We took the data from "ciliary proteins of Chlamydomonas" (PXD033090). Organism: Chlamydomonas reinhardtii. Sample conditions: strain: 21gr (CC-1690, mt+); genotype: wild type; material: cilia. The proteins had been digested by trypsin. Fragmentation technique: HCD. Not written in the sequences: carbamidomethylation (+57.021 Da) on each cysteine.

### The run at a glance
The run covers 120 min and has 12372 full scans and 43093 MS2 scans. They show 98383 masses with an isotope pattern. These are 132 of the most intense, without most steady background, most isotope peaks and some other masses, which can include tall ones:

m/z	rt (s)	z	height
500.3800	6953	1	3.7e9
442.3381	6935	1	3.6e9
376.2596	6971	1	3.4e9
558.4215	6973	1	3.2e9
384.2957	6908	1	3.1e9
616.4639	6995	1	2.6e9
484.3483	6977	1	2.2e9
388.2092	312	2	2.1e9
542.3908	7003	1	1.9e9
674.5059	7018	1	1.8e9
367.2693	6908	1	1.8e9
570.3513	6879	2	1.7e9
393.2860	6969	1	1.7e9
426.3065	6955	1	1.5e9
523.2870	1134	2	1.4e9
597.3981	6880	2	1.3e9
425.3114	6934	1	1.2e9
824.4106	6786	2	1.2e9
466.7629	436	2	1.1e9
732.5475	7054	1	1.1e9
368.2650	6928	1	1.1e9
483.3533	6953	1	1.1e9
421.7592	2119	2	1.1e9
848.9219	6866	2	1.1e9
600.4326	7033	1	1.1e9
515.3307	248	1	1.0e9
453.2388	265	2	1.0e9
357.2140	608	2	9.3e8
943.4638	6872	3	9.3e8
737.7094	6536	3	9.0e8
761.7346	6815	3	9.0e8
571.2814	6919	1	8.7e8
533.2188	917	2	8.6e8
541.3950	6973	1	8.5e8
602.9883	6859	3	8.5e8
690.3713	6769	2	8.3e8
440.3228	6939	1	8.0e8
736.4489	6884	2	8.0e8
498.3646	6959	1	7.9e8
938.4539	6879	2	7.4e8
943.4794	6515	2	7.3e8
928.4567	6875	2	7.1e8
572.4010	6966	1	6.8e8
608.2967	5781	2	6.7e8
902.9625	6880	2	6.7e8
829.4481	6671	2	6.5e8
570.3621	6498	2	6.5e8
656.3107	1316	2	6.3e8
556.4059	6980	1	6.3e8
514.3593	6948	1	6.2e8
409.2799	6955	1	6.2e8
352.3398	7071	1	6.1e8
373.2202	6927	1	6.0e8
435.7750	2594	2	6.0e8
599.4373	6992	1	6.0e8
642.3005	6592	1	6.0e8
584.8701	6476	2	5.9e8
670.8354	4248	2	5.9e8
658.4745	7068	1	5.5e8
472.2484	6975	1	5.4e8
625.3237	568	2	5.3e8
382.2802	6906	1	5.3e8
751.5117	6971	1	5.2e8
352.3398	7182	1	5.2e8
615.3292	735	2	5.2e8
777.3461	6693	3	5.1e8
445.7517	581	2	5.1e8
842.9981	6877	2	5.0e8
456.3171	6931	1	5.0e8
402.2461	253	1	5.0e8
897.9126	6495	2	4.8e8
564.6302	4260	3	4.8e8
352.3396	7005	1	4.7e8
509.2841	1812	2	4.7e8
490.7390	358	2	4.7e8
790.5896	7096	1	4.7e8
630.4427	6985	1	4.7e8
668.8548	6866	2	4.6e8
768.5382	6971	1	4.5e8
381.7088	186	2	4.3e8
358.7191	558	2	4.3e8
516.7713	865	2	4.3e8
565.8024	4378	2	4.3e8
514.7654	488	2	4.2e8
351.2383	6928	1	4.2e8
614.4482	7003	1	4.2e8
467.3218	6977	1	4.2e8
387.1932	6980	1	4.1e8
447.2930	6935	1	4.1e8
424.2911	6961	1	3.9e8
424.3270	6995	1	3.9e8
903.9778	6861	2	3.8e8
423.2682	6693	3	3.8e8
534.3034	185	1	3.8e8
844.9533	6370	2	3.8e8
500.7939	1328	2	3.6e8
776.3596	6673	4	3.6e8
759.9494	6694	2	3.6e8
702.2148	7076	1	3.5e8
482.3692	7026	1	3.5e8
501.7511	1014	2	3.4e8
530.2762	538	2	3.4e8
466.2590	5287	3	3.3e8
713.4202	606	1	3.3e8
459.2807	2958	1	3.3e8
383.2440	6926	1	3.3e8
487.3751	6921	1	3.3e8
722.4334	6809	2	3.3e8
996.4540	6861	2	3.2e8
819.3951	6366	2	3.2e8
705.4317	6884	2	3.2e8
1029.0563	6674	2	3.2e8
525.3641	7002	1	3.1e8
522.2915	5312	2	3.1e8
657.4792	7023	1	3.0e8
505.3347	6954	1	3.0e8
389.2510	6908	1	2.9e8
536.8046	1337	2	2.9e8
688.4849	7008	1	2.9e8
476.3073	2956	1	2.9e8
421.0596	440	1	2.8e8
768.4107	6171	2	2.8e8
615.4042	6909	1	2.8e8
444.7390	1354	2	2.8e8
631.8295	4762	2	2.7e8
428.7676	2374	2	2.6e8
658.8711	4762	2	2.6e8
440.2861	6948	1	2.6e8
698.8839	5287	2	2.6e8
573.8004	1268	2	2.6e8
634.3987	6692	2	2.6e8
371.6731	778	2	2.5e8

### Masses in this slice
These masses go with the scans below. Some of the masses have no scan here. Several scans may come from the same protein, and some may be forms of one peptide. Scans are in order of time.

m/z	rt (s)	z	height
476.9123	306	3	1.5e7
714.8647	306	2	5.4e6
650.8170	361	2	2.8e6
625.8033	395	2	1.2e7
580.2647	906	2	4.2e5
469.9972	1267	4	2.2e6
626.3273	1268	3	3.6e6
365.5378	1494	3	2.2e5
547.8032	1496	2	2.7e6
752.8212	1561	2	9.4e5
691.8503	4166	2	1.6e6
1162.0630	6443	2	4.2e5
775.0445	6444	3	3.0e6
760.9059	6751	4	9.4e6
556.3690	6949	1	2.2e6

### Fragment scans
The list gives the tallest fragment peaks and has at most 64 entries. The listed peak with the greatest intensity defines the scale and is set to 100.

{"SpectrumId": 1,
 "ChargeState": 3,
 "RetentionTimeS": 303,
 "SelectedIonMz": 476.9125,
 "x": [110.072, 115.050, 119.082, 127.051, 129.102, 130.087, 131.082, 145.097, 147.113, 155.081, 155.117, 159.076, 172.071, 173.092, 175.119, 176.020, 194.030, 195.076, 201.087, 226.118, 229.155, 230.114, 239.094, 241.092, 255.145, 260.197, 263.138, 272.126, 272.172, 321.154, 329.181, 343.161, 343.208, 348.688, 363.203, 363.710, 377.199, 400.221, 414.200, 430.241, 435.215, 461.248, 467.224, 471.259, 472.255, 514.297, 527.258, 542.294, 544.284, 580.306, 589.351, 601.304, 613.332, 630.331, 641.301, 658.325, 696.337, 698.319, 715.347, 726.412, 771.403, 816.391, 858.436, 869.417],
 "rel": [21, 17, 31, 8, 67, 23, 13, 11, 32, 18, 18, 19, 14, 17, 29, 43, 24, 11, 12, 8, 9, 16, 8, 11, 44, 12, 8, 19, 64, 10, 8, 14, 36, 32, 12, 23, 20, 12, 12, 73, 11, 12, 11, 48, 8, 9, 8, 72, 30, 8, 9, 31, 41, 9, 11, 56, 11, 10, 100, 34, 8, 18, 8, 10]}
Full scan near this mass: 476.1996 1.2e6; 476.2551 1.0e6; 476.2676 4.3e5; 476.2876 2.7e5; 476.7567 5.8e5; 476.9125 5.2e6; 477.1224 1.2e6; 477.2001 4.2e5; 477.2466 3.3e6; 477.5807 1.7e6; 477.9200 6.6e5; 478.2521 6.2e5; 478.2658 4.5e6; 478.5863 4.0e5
Ranking:
* KAEAAAATGGGNSAPR: secure
Protein: Kinesin motor domain-containing protein (CHLRE_12g546100v5, A0A2K3D6I6)
Peak identities: int. GG 115.050 | int. TG-CO 131.082 | int. AT-CO 145.097 | int. AT-H2O 155.081 | int. TG 159.076 | int. GN 172.071 | int. AT 173.092 | y1 175.119 | int. AE 201.087 | int. ATG 230.114 | y2-NH3 255.145 | b6-NH3²⁺ 263.138 | int. AEA 272.126 | y2 272.172 | y7-NH3²⁺ 321.154 | b3 329.181 | int. AEAA 343.161 | y3 343.208 | b8-H2O²⁺ 348.688 | b9-H2O²⁺ 377.199 | b4 400.221 | y4 430.241 | y10-H2O²⁺ 435.215 | b5 471.259 | a6 514.297 | y5-NH3 527.258 | b6 542.294 | y5 544.284 | y6 601.304 | b7 613.332 | y7-NH3 641.301 | y7 658.325 | y8-NH3 698.319 | y8 715.347 | b9 771.403 | y9 816.391 | y10-H2O 869.417

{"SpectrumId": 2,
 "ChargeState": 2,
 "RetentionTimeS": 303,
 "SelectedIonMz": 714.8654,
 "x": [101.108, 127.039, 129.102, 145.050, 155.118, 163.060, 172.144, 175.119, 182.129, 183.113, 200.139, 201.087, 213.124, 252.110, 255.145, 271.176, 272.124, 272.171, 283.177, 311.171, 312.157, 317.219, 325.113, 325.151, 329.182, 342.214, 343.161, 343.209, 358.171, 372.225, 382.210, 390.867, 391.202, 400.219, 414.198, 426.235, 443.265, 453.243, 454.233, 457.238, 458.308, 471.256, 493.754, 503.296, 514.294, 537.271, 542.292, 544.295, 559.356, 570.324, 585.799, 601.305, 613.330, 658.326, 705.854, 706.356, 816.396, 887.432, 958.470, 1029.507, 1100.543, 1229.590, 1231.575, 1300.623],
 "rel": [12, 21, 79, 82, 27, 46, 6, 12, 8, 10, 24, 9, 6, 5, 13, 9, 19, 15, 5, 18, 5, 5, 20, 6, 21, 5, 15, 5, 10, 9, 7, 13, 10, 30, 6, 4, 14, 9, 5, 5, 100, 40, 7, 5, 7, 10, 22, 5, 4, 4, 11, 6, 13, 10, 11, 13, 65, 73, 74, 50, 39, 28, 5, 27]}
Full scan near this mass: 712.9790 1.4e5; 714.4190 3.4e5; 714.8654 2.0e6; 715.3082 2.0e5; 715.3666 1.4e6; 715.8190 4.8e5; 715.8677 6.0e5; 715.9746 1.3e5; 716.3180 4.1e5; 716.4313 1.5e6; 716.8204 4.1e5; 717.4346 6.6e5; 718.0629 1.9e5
Same neutral mass as scan 1, in a different charge state and at about the same time. Recurring here: scan 1's b6, b7, y1, y2, y3, y6, y7 and y9.
Ranking:
* KAEAAAATGGGNSAPR: secure
Protein: Kinesin motor domain-containing protein (CHLRE_12g546100v5, A0A2K3D6I6)
Peak identities: a1 101.108 | a2 172.144 | y1 175.119 | b2-H2O 182.129 | b2-NH3 183.113 | b2 200.139 | int. AE 201.087 | y2-NH3 255.145 | int. AEA 272.124 | y2 272.171 | b3-H2O 311.171 | b3-NH3 312.157 | b3 329.182 | int. AEAA 343.161 | y3 343.209 | a4 372.225 | b4-H2O 382.210 | b4 400.219 | b5-H2O 453.243 | b5-NH3 454.233 | b5 471.256 | b6 542.292 | y6 601.305 | b7 613.330 | y7 658.326 | prec-H2O²⁺ 705.854 | prec-NH3²⁺ 706.356 | y9 816.396 | y10 887.432 | y11 958.470 | y12 1029.507 | y13 1100.543 | y14 1229.590 | y15 1300.623

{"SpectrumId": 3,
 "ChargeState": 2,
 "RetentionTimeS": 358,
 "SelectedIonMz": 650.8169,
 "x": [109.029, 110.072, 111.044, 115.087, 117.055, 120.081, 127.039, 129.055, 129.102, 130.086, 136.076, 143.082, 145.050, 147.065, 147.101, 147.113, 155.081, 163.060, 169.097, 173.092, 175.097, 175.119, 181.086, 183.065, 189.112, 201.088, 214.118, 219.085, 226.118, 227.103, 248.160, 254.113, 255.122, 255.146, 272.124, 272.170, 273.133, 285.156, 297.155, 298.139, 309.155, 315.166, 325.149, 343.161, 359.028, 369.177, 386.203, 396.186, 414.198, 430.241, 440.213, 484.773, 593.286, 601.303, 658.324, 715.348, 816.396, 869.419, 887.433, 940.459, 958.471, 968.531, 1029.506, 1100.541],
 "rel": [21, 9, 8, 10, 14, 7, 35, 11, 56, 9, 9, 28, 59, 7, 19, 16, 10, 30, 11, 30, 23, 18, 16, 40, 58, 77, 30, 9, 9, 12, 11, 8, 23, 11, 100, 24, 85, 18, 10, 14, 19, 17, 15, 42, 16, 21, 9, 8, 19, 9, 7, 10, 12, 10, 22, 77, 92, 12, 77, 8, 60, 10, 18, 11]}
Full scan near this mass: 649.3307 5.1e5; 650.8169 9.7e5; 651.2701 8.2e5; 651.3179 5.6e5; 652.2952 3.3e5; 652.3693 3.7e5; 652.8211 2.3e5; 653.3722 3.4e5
Relative to scan 1, the neutral mass is about 128.10 Da lighter. The peaks in common include that scan's y1, y2, y4, y6, y7, y8 and y9. Shifted by that mass: that scan's b3 to 201.088 (b2 here), b4 to 272.124 (b3 here), b5 to 343.161 (b4 here), b6 to 414.198 (b5 here).
Ranking:
* AEAAAATGGGNSAPR: secure
Protein: Kinesin motor domain-containing protein (CHLRE_12g546100v5, A0A2K3D6I6)
Peak identities: int. AA-CO 115.087 | int. AA 143.082 | int. AP 169.097 | a2 173.092 | y1 175.119 | b2 201.088 | int. AAA 214.118 | b3-H2O 254.113 | y2-NH3 255.146 | b3 272.124 | y2 272.170 | int. AAAA 285.156 | a4 315.166 | b4-H2O 325.149 | b4 343.161 | a5 386.203 | b5-H2O 396.186 | b5 414.198 | y4 430.241 | y6 601.303 | y7 658.324 | y8 715.348 | y9 816.396 | y10-H2O 869.419 | y10 887.433 | y11-H2O 940.459 | y11 958.471 | y12 1029.506 | y13 1100.541

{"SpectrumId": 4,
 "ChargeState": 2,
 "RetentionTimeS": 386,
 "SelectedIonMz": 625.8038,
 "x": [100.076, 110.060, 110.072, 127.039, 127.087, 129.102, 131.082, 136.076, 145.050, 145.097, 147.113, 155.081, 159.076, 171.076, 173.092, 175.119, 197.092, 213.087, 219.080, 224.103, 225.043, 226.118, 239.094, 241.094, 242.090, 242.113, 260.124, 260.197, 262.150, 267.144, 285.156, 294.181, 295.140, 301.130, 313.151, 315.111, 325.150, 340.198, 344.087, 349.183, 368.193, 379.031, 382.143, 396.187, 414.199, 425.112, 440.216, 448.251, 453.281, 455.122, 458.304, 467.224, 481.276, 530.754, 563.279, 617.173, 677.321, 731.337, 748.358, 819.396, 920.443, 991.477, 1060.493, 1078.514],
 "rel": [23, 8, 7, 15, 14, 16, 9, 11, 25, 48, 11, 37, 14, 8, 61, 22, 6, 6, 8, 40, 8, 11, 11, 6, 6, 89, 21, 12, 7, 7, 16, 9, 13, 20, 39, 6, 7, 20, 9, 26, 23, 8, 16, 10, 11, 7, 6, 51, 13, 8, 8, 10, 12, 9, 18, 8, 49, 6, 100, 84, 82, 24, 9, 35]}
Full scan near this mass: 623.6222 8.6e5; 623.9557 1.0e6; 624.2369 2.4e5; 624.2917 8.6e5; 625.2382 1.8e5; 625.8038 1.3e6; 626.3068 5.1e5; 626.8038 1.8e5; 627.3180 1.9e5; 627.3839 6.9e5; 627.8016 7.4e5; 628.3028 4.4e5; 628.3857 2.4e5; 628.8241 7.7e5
Ranking:
* ATSATAANDVSSR: secure
Protein: Kinesin motor domain-containing protein (CHLRE_12g546100v5, A0A2K3D6I6)
Peak identities: int. SA-CO 131.082 | a2 145.097 | b2-H2O 155.081 | int. SA 159.076 | b2 173.092 | y1 175.119 | b3-H2O 242.113 | b3 260.124 | y2 262.150 | b4-H2O 313.151 | y3 349.183 | b5-H2O 414.199 | y4 448.251 | y11-H2O²⁺ 530.754 | y5 563.279 | y6 677.321 | y7-NH3 731.337 | y7 748.358 | y8 819.396 | y9 920.443 | y10 991.477 | y11-H2O 1060.493 | y11 1078.514

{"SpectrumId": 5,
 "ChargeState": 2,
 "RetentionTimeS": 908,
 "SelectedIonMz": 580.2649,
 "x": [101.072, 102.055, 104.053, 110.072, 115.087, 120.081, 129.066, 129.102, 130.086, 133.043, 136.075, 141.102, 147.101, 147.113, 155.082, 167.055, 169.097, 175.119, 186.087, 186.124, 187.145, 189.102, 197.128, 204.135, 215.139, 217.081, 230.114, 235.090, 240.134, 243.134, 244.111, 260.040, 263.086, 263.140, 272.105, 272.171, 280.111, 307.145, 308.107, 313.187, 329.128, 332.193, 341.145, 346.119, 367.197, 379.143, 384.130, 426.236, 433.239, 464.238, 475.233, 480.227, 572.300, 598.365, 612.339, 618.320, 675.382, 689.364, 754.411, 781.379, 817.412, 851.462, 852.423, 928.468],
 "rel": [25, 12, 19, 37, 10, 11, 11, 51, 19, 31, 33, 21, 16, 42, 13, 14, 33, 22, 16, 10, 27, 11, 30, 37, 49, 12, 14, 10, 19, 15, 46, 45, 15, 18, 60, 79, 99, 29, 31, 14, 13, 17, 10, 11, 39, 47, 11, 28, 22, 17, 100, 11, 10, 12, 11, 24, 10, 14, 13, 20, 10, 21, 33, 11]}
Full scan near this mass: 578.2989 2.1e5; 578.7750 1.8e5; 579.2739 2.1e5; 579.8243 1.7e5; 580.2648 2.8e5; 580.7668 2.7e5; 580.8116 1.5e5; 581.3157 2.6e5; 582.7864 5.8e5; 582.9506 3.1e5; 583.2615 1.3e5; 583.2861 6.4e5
Ranking:
* CFAYGQTGAGK: secure
Protein: Kinesin motor domain-containing protein (CHLRE_12g546100v5, A0A2K3D6I6)
Peak identities: Imm-Q 101.072 | Imm-F 120.081 | y1-H2O 129.102 | y1-NH3 130.086 | a1 133.043 | Imm-Y 136.075 | y1 147.113 | int. GAG 186.087 | y2-H2O 186.124 | y2 204.135 | int. TGA 230.114 | a2 280.111 | b2 308.107 | y4 332.193 | b3 379.143 | y5 433.239 | y7 618.320 | y8 781.379 | y9 852.423

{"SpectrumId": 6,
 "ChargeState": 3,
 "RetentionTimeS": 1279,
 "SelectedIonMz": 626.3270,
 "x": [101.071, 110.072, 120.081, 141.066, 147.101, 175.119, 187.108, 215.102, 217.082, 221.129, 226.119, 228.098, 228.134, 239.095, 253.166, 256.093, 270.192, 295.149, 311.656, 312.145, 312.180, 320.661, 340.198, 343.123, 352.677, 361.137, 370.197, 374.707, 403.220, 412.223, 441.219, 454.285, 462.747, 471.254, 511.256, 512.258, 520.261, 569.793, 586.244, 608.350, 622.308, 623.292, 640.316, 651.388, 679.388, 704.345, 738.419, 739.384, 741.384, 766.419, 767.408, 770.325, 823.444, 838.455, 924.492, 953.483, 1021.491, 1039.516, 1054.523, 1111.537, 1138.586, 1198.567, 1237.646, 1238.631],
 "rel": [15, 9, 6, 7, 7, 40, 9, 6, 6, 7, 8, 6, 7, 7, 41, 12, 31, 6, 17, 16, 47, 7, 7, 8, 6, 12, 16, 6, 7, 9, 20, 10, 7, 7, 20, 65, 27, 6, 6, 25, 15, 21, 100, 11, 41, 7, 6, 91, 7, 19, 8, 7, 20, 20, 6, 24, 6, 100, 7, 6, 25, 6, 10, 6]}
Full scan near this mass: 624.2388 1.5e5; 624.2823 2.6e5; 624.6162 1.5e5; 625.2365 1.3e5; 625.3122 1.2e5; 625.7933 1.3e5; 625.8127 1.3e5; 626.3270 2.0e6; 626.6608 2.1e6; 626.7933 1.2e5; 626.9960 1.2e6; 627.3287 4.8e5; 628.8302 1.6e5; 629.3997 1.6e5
Ranking:
* LRPSPGASGTDVVQAEHR: secure
Protein: Kinesin motor domain-containing protein (CHLRE_12g546100v5, A0A2K3D6I6)
Peak identities: Imm-Q 101.071 | Imm-H 110.072 | y1 175.119 | int. DV-CO 187.108 | int. DV 215.102 | int. TD 217.082 | int. PGA 226.119 | int. VQ 228.134 | b2-NH3 253.166 | b2 270.192 | y2-NH3 295.149 | y5-H2O²⁺ 311.656 | y5-NH3²⁺ 312.145 | y2 312.180 | y5²⁺ 320.661 | b7²⁺ 340.198 | int. SGTD 361.137 | y6²⁺ 370.197 | b8-H2O²⁺ 374.707 | b9-H2O²⁺ 403.220 | b9²⁺ 412.223 | y3 441.219 | b4 454.285 | b10²⁺ 462.747 | b11-H2O²⁺ 511.256 | y4 512.258 | b11²⁺ 520.261 | b12²⁺ 569.793 | b6 608.350 | y5-H2O 622.308 | y5-NH3 623.292 | y5 640.316 | b7 679.388 | y6 739.384 | b8 766.419 | b9 823.444 | y7 838.455 | b10 924.492 | y8 953.483 | b11-H2O 1021.491 | b11 1039.516 | y9 1054.523 | y10 1111.537 | b12 1138.586 | y11 1198.567 | b13 1237.646

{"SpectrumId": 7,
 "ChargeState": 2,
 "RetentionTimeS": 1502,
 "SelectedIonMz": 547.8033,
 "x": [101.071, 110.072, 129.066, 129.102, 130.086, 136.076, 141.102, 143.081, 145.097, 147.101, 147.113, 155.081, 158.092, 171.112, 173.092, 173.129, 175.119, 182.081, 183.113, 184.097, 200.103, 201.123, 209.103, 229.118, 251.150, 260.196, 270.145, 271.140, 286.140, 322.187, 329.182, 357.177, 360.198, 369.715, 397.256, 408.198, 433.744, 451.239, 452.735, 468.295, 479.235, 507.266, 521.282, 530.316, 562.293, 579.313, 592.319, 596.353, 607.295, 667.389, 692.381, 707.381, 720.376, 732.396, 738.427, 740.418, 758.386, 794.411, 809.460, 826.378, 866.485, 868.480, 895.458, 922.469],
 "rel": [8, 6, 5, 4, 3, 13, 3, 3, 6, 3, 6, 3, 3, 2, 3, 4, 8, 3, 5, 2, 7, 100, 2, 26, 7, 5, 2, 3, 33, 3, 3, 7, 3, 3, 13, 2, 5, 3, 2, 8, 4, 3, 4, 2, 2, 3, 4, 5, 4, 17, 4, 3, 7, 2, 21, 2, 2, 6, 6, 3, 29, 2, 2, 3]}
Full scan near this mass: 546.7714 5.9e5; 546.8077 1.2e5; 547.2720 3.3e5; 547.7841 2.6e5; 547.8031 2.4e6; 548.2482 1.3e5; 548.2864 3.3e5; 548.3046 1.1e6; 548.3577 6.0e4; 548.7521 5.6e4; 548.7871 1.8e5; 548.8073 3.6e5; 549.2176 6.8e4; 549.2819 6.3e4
Ranking:
* DLGAAAQAHLK: secure
Protein: Kinesin motor domain-containing protein (CHLRE_12g546100v5, A0A2K3D6I6)
Peak identities: Imm-Q 101.071 | Imm-H 110.072 | int. GA 129.066 | y1-H2O 129.102 | y1-NH3 130.086 | int. AA 143.081 | y1 147.113 | int. LG 171.112 | int. AQ 200.103 | a2 201.123 | int. AH 209.103 | b2 229.118 | int. HL 251.150 | y2 260.196 | int. AAQ 271.140 | b3 286.140 | int. AHL 322.187 | a4 329.182 | b4 357.177 | y7²⁺ 369.715 | y3 397.256 | int. AQAH 408.198 | y9²⁺ 433.744 | y4 468.295 | y5 596.353 | y6 667.389 | y7 738.427 | y8 809.460 | y9 866.485

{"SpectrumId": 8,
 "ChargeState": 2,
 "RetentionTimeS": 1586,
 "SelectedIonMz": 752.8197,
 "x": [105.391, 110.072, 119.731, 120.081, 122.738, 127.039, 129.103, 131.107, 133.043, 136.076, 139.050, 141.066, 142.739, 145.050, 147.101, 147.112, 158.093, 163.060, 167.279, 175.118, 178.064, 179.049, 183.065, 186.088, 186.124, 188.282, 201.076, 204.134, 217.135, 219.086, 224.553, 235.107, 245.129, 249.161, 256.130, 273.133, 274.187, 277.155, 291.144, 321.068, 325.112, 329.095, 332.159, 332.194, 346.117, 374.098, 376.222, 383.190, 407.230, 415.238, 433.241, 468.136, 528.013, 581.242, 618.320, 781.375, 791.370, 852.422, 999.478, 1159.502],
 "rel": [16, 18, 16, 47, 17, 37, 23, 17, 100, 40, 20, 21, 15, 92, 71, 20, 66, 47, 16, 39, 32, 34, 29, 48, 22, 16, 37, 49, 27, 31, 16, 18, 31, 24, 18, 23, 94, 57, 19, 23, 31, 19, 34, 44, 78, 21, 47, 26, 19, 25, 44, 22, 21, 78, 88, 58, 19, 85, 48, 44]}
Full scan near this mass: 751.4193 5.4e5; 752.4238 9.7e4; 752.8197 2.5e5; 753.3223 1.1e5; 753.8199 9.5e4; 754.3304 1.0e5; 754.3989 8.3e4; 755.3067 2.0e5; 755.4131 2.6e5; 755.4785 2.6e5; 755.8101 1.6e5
Against scan 5, the neutral mass is about 345.11 Da heavier. Recurring here: scan 5's y1, y2, y4, y5, y7, y8 and y9.
Ranking:
* NACCFAYGQTGAGK: secure
Protein: Kinesin motor domain-containing protein (CHLRE_12g546100v5, A0A2K3D6I6)
Peak identities: Imm-F 120.081 | y1-H2O 129.103 | Imm-C(cam) 133.043 | Imm-Y 136.076 | y1 147.112 | a2 158.093 | b2 186.088 | y2-H2O 186.124 | y2 204.134 | b3-NH3 329.095 | y4 332.194 | b3 346.117 | y5 433.241 | int. CCF 468.136 | y7 618.320 | y8 781.375 | y9 852.422 | y10 999.478

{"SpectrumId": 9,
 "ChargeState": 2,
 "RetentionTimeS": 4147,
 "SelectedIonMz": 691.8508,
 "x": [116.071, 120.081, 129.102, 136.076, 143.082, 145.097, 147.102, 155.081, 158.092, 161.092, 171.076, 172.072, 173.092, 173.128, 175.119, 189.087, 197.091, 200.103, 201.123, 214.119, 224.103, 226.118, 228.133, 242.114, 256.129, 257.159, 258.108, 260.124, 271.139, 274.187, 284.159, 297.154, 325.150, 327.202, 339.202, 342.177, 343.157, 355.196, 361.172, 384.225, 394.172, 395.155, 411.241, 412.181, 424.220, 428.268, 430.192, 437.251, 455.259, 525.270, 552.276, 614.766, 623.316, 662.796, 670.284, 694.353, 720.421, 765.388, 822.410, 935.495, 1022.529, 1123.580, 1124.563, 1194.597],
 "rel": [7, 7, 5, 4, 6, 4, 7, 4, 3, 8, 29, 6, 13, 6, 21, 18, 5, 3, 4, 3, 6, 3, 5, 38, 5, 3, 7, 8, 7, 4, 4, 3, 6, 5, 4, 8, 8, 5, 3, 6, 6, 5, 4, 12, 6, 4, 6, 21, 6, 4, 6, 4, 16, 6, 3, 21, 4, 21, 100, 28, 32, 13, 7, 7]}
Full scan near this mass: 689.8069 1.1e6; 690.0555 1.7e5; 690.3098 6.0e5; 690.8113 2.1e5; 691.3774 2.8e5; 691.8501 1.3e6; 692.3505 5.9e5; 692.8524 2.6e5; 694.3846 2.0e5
Ranking:
* STATSLGAAADYVR: secure
Protein: Kinesin motor domain-containing protein (CHLRE_12g546100v5, A0A2K3D6I6)
Peak identities: Imm-Y 136.076 | int. AA 143.082 | int. TA-CO 145.097 | int. TA-H2O 155.081 | y1-NH3 158.092 | a2 161.092 | b2-H2O 171.076 | int. TA 173.092 | int. SL-CO 173.128 | y1 175.119 | b2 189.087 | int. GAA 200.103 | int. SL 201.123 | int. AAA 214.119 | b3-H2O 242.114 | y2-NH3 257.159 | int. AAD 258.108 | b3 260.124 | int. GAAA 271.139 | y2 274.187 | b4-H2O 343.157 | b4 361.172 | b5-H2O 430.192 | y3 437.251 | y4 552.276 | y5 623.316 | y6 694.353 | y7 765.388 | y8 822.410 | y9 935.495 | y10 1022.529 | y11 1123.580

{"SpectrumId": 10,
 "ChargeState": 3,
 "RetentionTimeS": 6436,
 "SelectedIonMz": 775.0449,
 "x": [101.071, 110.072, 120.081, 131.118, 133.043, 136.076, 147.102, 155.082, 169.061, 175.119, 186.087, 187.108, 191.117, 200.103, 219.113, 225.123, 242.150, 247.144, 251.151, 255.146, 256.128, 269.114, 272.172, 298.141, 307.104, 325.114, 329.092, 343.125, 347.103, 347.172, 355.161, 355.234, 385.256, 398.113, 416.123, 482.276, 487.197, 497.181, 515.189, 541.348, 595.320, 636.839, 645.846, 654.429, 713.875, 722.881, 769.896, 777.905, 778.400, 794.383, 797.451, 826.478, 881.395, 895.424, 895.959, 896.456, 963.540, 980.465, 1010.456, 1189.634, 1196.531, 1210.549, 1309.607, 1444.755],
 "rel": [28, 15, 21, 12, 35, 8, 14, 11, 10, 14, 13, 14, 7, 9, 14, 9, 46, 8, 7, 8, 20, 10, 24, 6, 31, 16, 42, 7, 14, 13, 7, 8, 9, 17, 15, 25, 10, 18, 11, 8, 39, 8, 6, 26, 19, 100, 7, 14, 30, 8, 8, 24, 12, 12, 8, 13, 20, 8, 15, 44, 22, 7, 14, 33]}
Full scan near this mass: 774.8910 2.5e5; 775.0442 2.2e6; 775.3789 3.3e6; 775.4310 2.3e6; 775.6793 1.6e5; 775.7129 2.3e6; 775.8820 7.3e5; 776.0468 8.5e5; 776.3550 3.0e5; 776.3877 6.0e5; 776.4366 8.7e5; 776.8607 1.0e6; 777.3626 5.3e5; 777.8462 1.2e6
Ranking:
* EGCSVFAQPGTPEHGDLGVIPR: secure
Protein: Kinesin motor domain-containing protein (CHLRE_12g546100v5, A0A2K3D6I6)
Peak identities: Imm-Q 101.071 | Imm-H 110.072 | Imm-F 120.081 | Imm-C(cam) 133.043 | int. PG 155.082 | b2-H2O 169.061 | y1 175.119 | int. SV 187.108 | int. FA-CO 191.117 | int. AQ 200.103 | int. FA 219.113 | int. VF 247.144 | y2-NH3 255.146 | int. PGT 256.128 | y2 272.172 | b3-H2O 329.092 | b3 347.103 | int. FAQ 347.172 | y3 385.256 | b4-H2O 416.123 | y9²⁺ 482.276 | b5-H2O 515.189 | y5 541.348 | y11²⁺ 595.320 | y12-H2O²⁺ 636.839 | y12²⁺ 645.846 | y6 654.429 | y14-H2O²⁺ 713.875 | y14²⁺ 722.881 | y15-H2O²⁺ 777.905 | y15-NH3²⁺ 778.400 | y8 826.478 | y17²⁺ 895.959 | y17²⁺ isotope 896.456 | y9 963.540 | y11 1189.634 | y14 1444.755
Looks chimeric with: LQIWDTAGQESFR, charge 2, m/z 775.89; its peaks: b2 242.150 | b3 355.234 | y7 794.383 | y8 895.424 | y9 1010.456 | y10 1196.531

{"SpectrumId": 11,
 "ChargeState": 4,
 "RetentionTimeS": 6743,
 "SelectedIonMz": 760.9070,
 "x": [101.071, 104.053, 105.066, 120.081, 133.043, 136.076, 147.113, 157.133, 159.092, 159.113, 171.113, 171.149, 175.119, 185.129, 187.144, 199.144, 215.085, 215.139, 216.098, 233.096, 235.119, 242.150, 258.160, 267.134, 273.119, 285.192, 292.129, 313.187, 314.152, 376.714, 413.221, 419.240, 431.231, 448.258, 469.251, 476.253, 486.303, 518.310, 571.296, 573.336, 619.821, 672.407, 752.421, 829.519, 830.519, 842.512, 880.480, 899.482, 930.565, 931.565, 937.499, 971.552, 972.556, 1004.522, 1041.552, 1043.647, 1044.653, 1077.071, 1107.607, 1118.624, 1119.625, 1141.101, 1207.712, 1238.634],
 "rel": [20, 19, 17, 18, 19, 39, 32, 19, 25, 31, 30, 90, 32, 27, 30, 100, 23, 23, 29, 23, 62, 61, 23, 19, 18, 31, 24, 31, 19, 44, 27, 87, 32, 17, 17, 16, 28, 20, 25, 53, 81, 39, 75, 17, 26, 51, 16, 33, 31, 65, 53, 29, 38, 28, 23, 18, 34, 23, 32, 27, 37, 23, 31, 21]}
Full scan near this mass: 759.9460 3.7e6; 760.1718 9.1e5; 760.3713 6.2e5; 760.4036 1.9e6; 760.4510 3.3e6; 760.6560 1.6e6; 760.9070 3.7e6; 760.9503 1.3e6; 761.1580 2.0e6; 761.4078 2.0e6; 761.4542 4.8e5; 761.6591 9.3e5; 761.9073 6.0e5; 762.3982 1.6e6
Ranking:
* VVMTLSQGAAGGGLPHAASGGIGLGGAPHVPFR isolated at M+1: probable
Protein: Kinesin motor domain-containing protein (CHLRE_12g546100v5, A0A2K3D6I6)
Peak identities: Imm-Q 101.071 | Imm-M 104.053 | Imm-F 120.081 | a2 171.149 | y1 175.119 | b2 199.144 | int. ASG 216.098 | int. SQG 273.119 | y6²⁺ 376.714 | b4-H2O 413.221 | y3 419.240 | b4 431.231 | y9²⁺ 469.251 | y4 518.310 | y6 752.421 | y8 880.480 | y19²⁺ 899.482 | y9 937.499 | y22-NH3²⁺ 1004.522 | y23²⁺ 1041.552 | y24²⁺ 1077.071 | y11 1107.607 | y26²⁺ 1141.101

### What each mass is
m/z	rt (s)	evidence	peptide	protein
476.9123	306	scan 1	KAEAAAATGGGNSAPR	Kinesin motor domain-containing protein (A0A2K3D6I6)
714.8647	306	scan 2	KAEAAAATGGGNSAPR	Kinesin motor domain-containing protein (A0A2K3D6I6)
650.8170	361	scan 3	AEAAAATGGGNSAPR	Kinesin motor domain-containing protein (A0A2K3D6I6)
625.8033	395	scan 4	ATSATAANDVSSR	Kinesin motor domain-containing protein (A0A2K3D6I6)
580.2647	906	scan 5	CFAYGQTGAGK	Kinesin motor domain-containing protein (A0A2K3D6I6)
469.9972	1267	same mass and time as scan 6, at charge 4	LRPSPGASGTDVVQAEHR	Kinesin motor domain-containing protein (A0A2K3D6I6)
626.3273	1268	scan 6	LRPSPGASGTDVVQAEHR	Kinesin motor domain-containing protein (A0A2K3D6I6)
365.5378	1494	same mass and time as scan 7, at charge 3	DLGAAAQAHLK	Kinesin motor domain-containing protein (A0A2K3D6I6)
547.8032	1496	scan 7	DLGAAAQAHLK	Kinesin motor domain-containing protein (A0A2K3D6I6)
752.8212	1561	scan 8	NACCFAYGQTGAGK	Kinesin motor domain-containing protein (A0A2K3D6I6)
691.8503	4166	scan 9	STATSLGAAADYVR	Kinesin motor domain-containing protein (A0A2K3D6I6)
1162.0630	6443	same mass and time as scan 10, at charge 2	EGCSVFAQPGTPEHGDLGVIPR	Kinesin motor domain-containing protein (A0A2K3D6I6)
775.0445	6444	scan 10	EGCSVFAQPGTPEHGDLGVIPR	Kinesin motor domain-containing protein (A0A2K3D6I6)
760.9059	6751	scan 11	VVMTLSQGAAGGGLPHAASGGIGLGGAPHVPFR isolated at M+1	Kinesin motor domain-containing protein (A0A2K3D6I6)
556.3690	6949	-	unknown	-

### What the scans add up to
- Scans 1, 2, 3, 4, 5, 6, 7, 8, 9, 10 and 11: 10 peptides of Kinesin motor domain-containing protein (CHLRE_12g546100v5, A0A2K3D6I6). These scans cover residues 15-32, 79-92, 100-121, 136-151, 168-178, 214-227, 268-280 and 340-372 of its 1054 residues.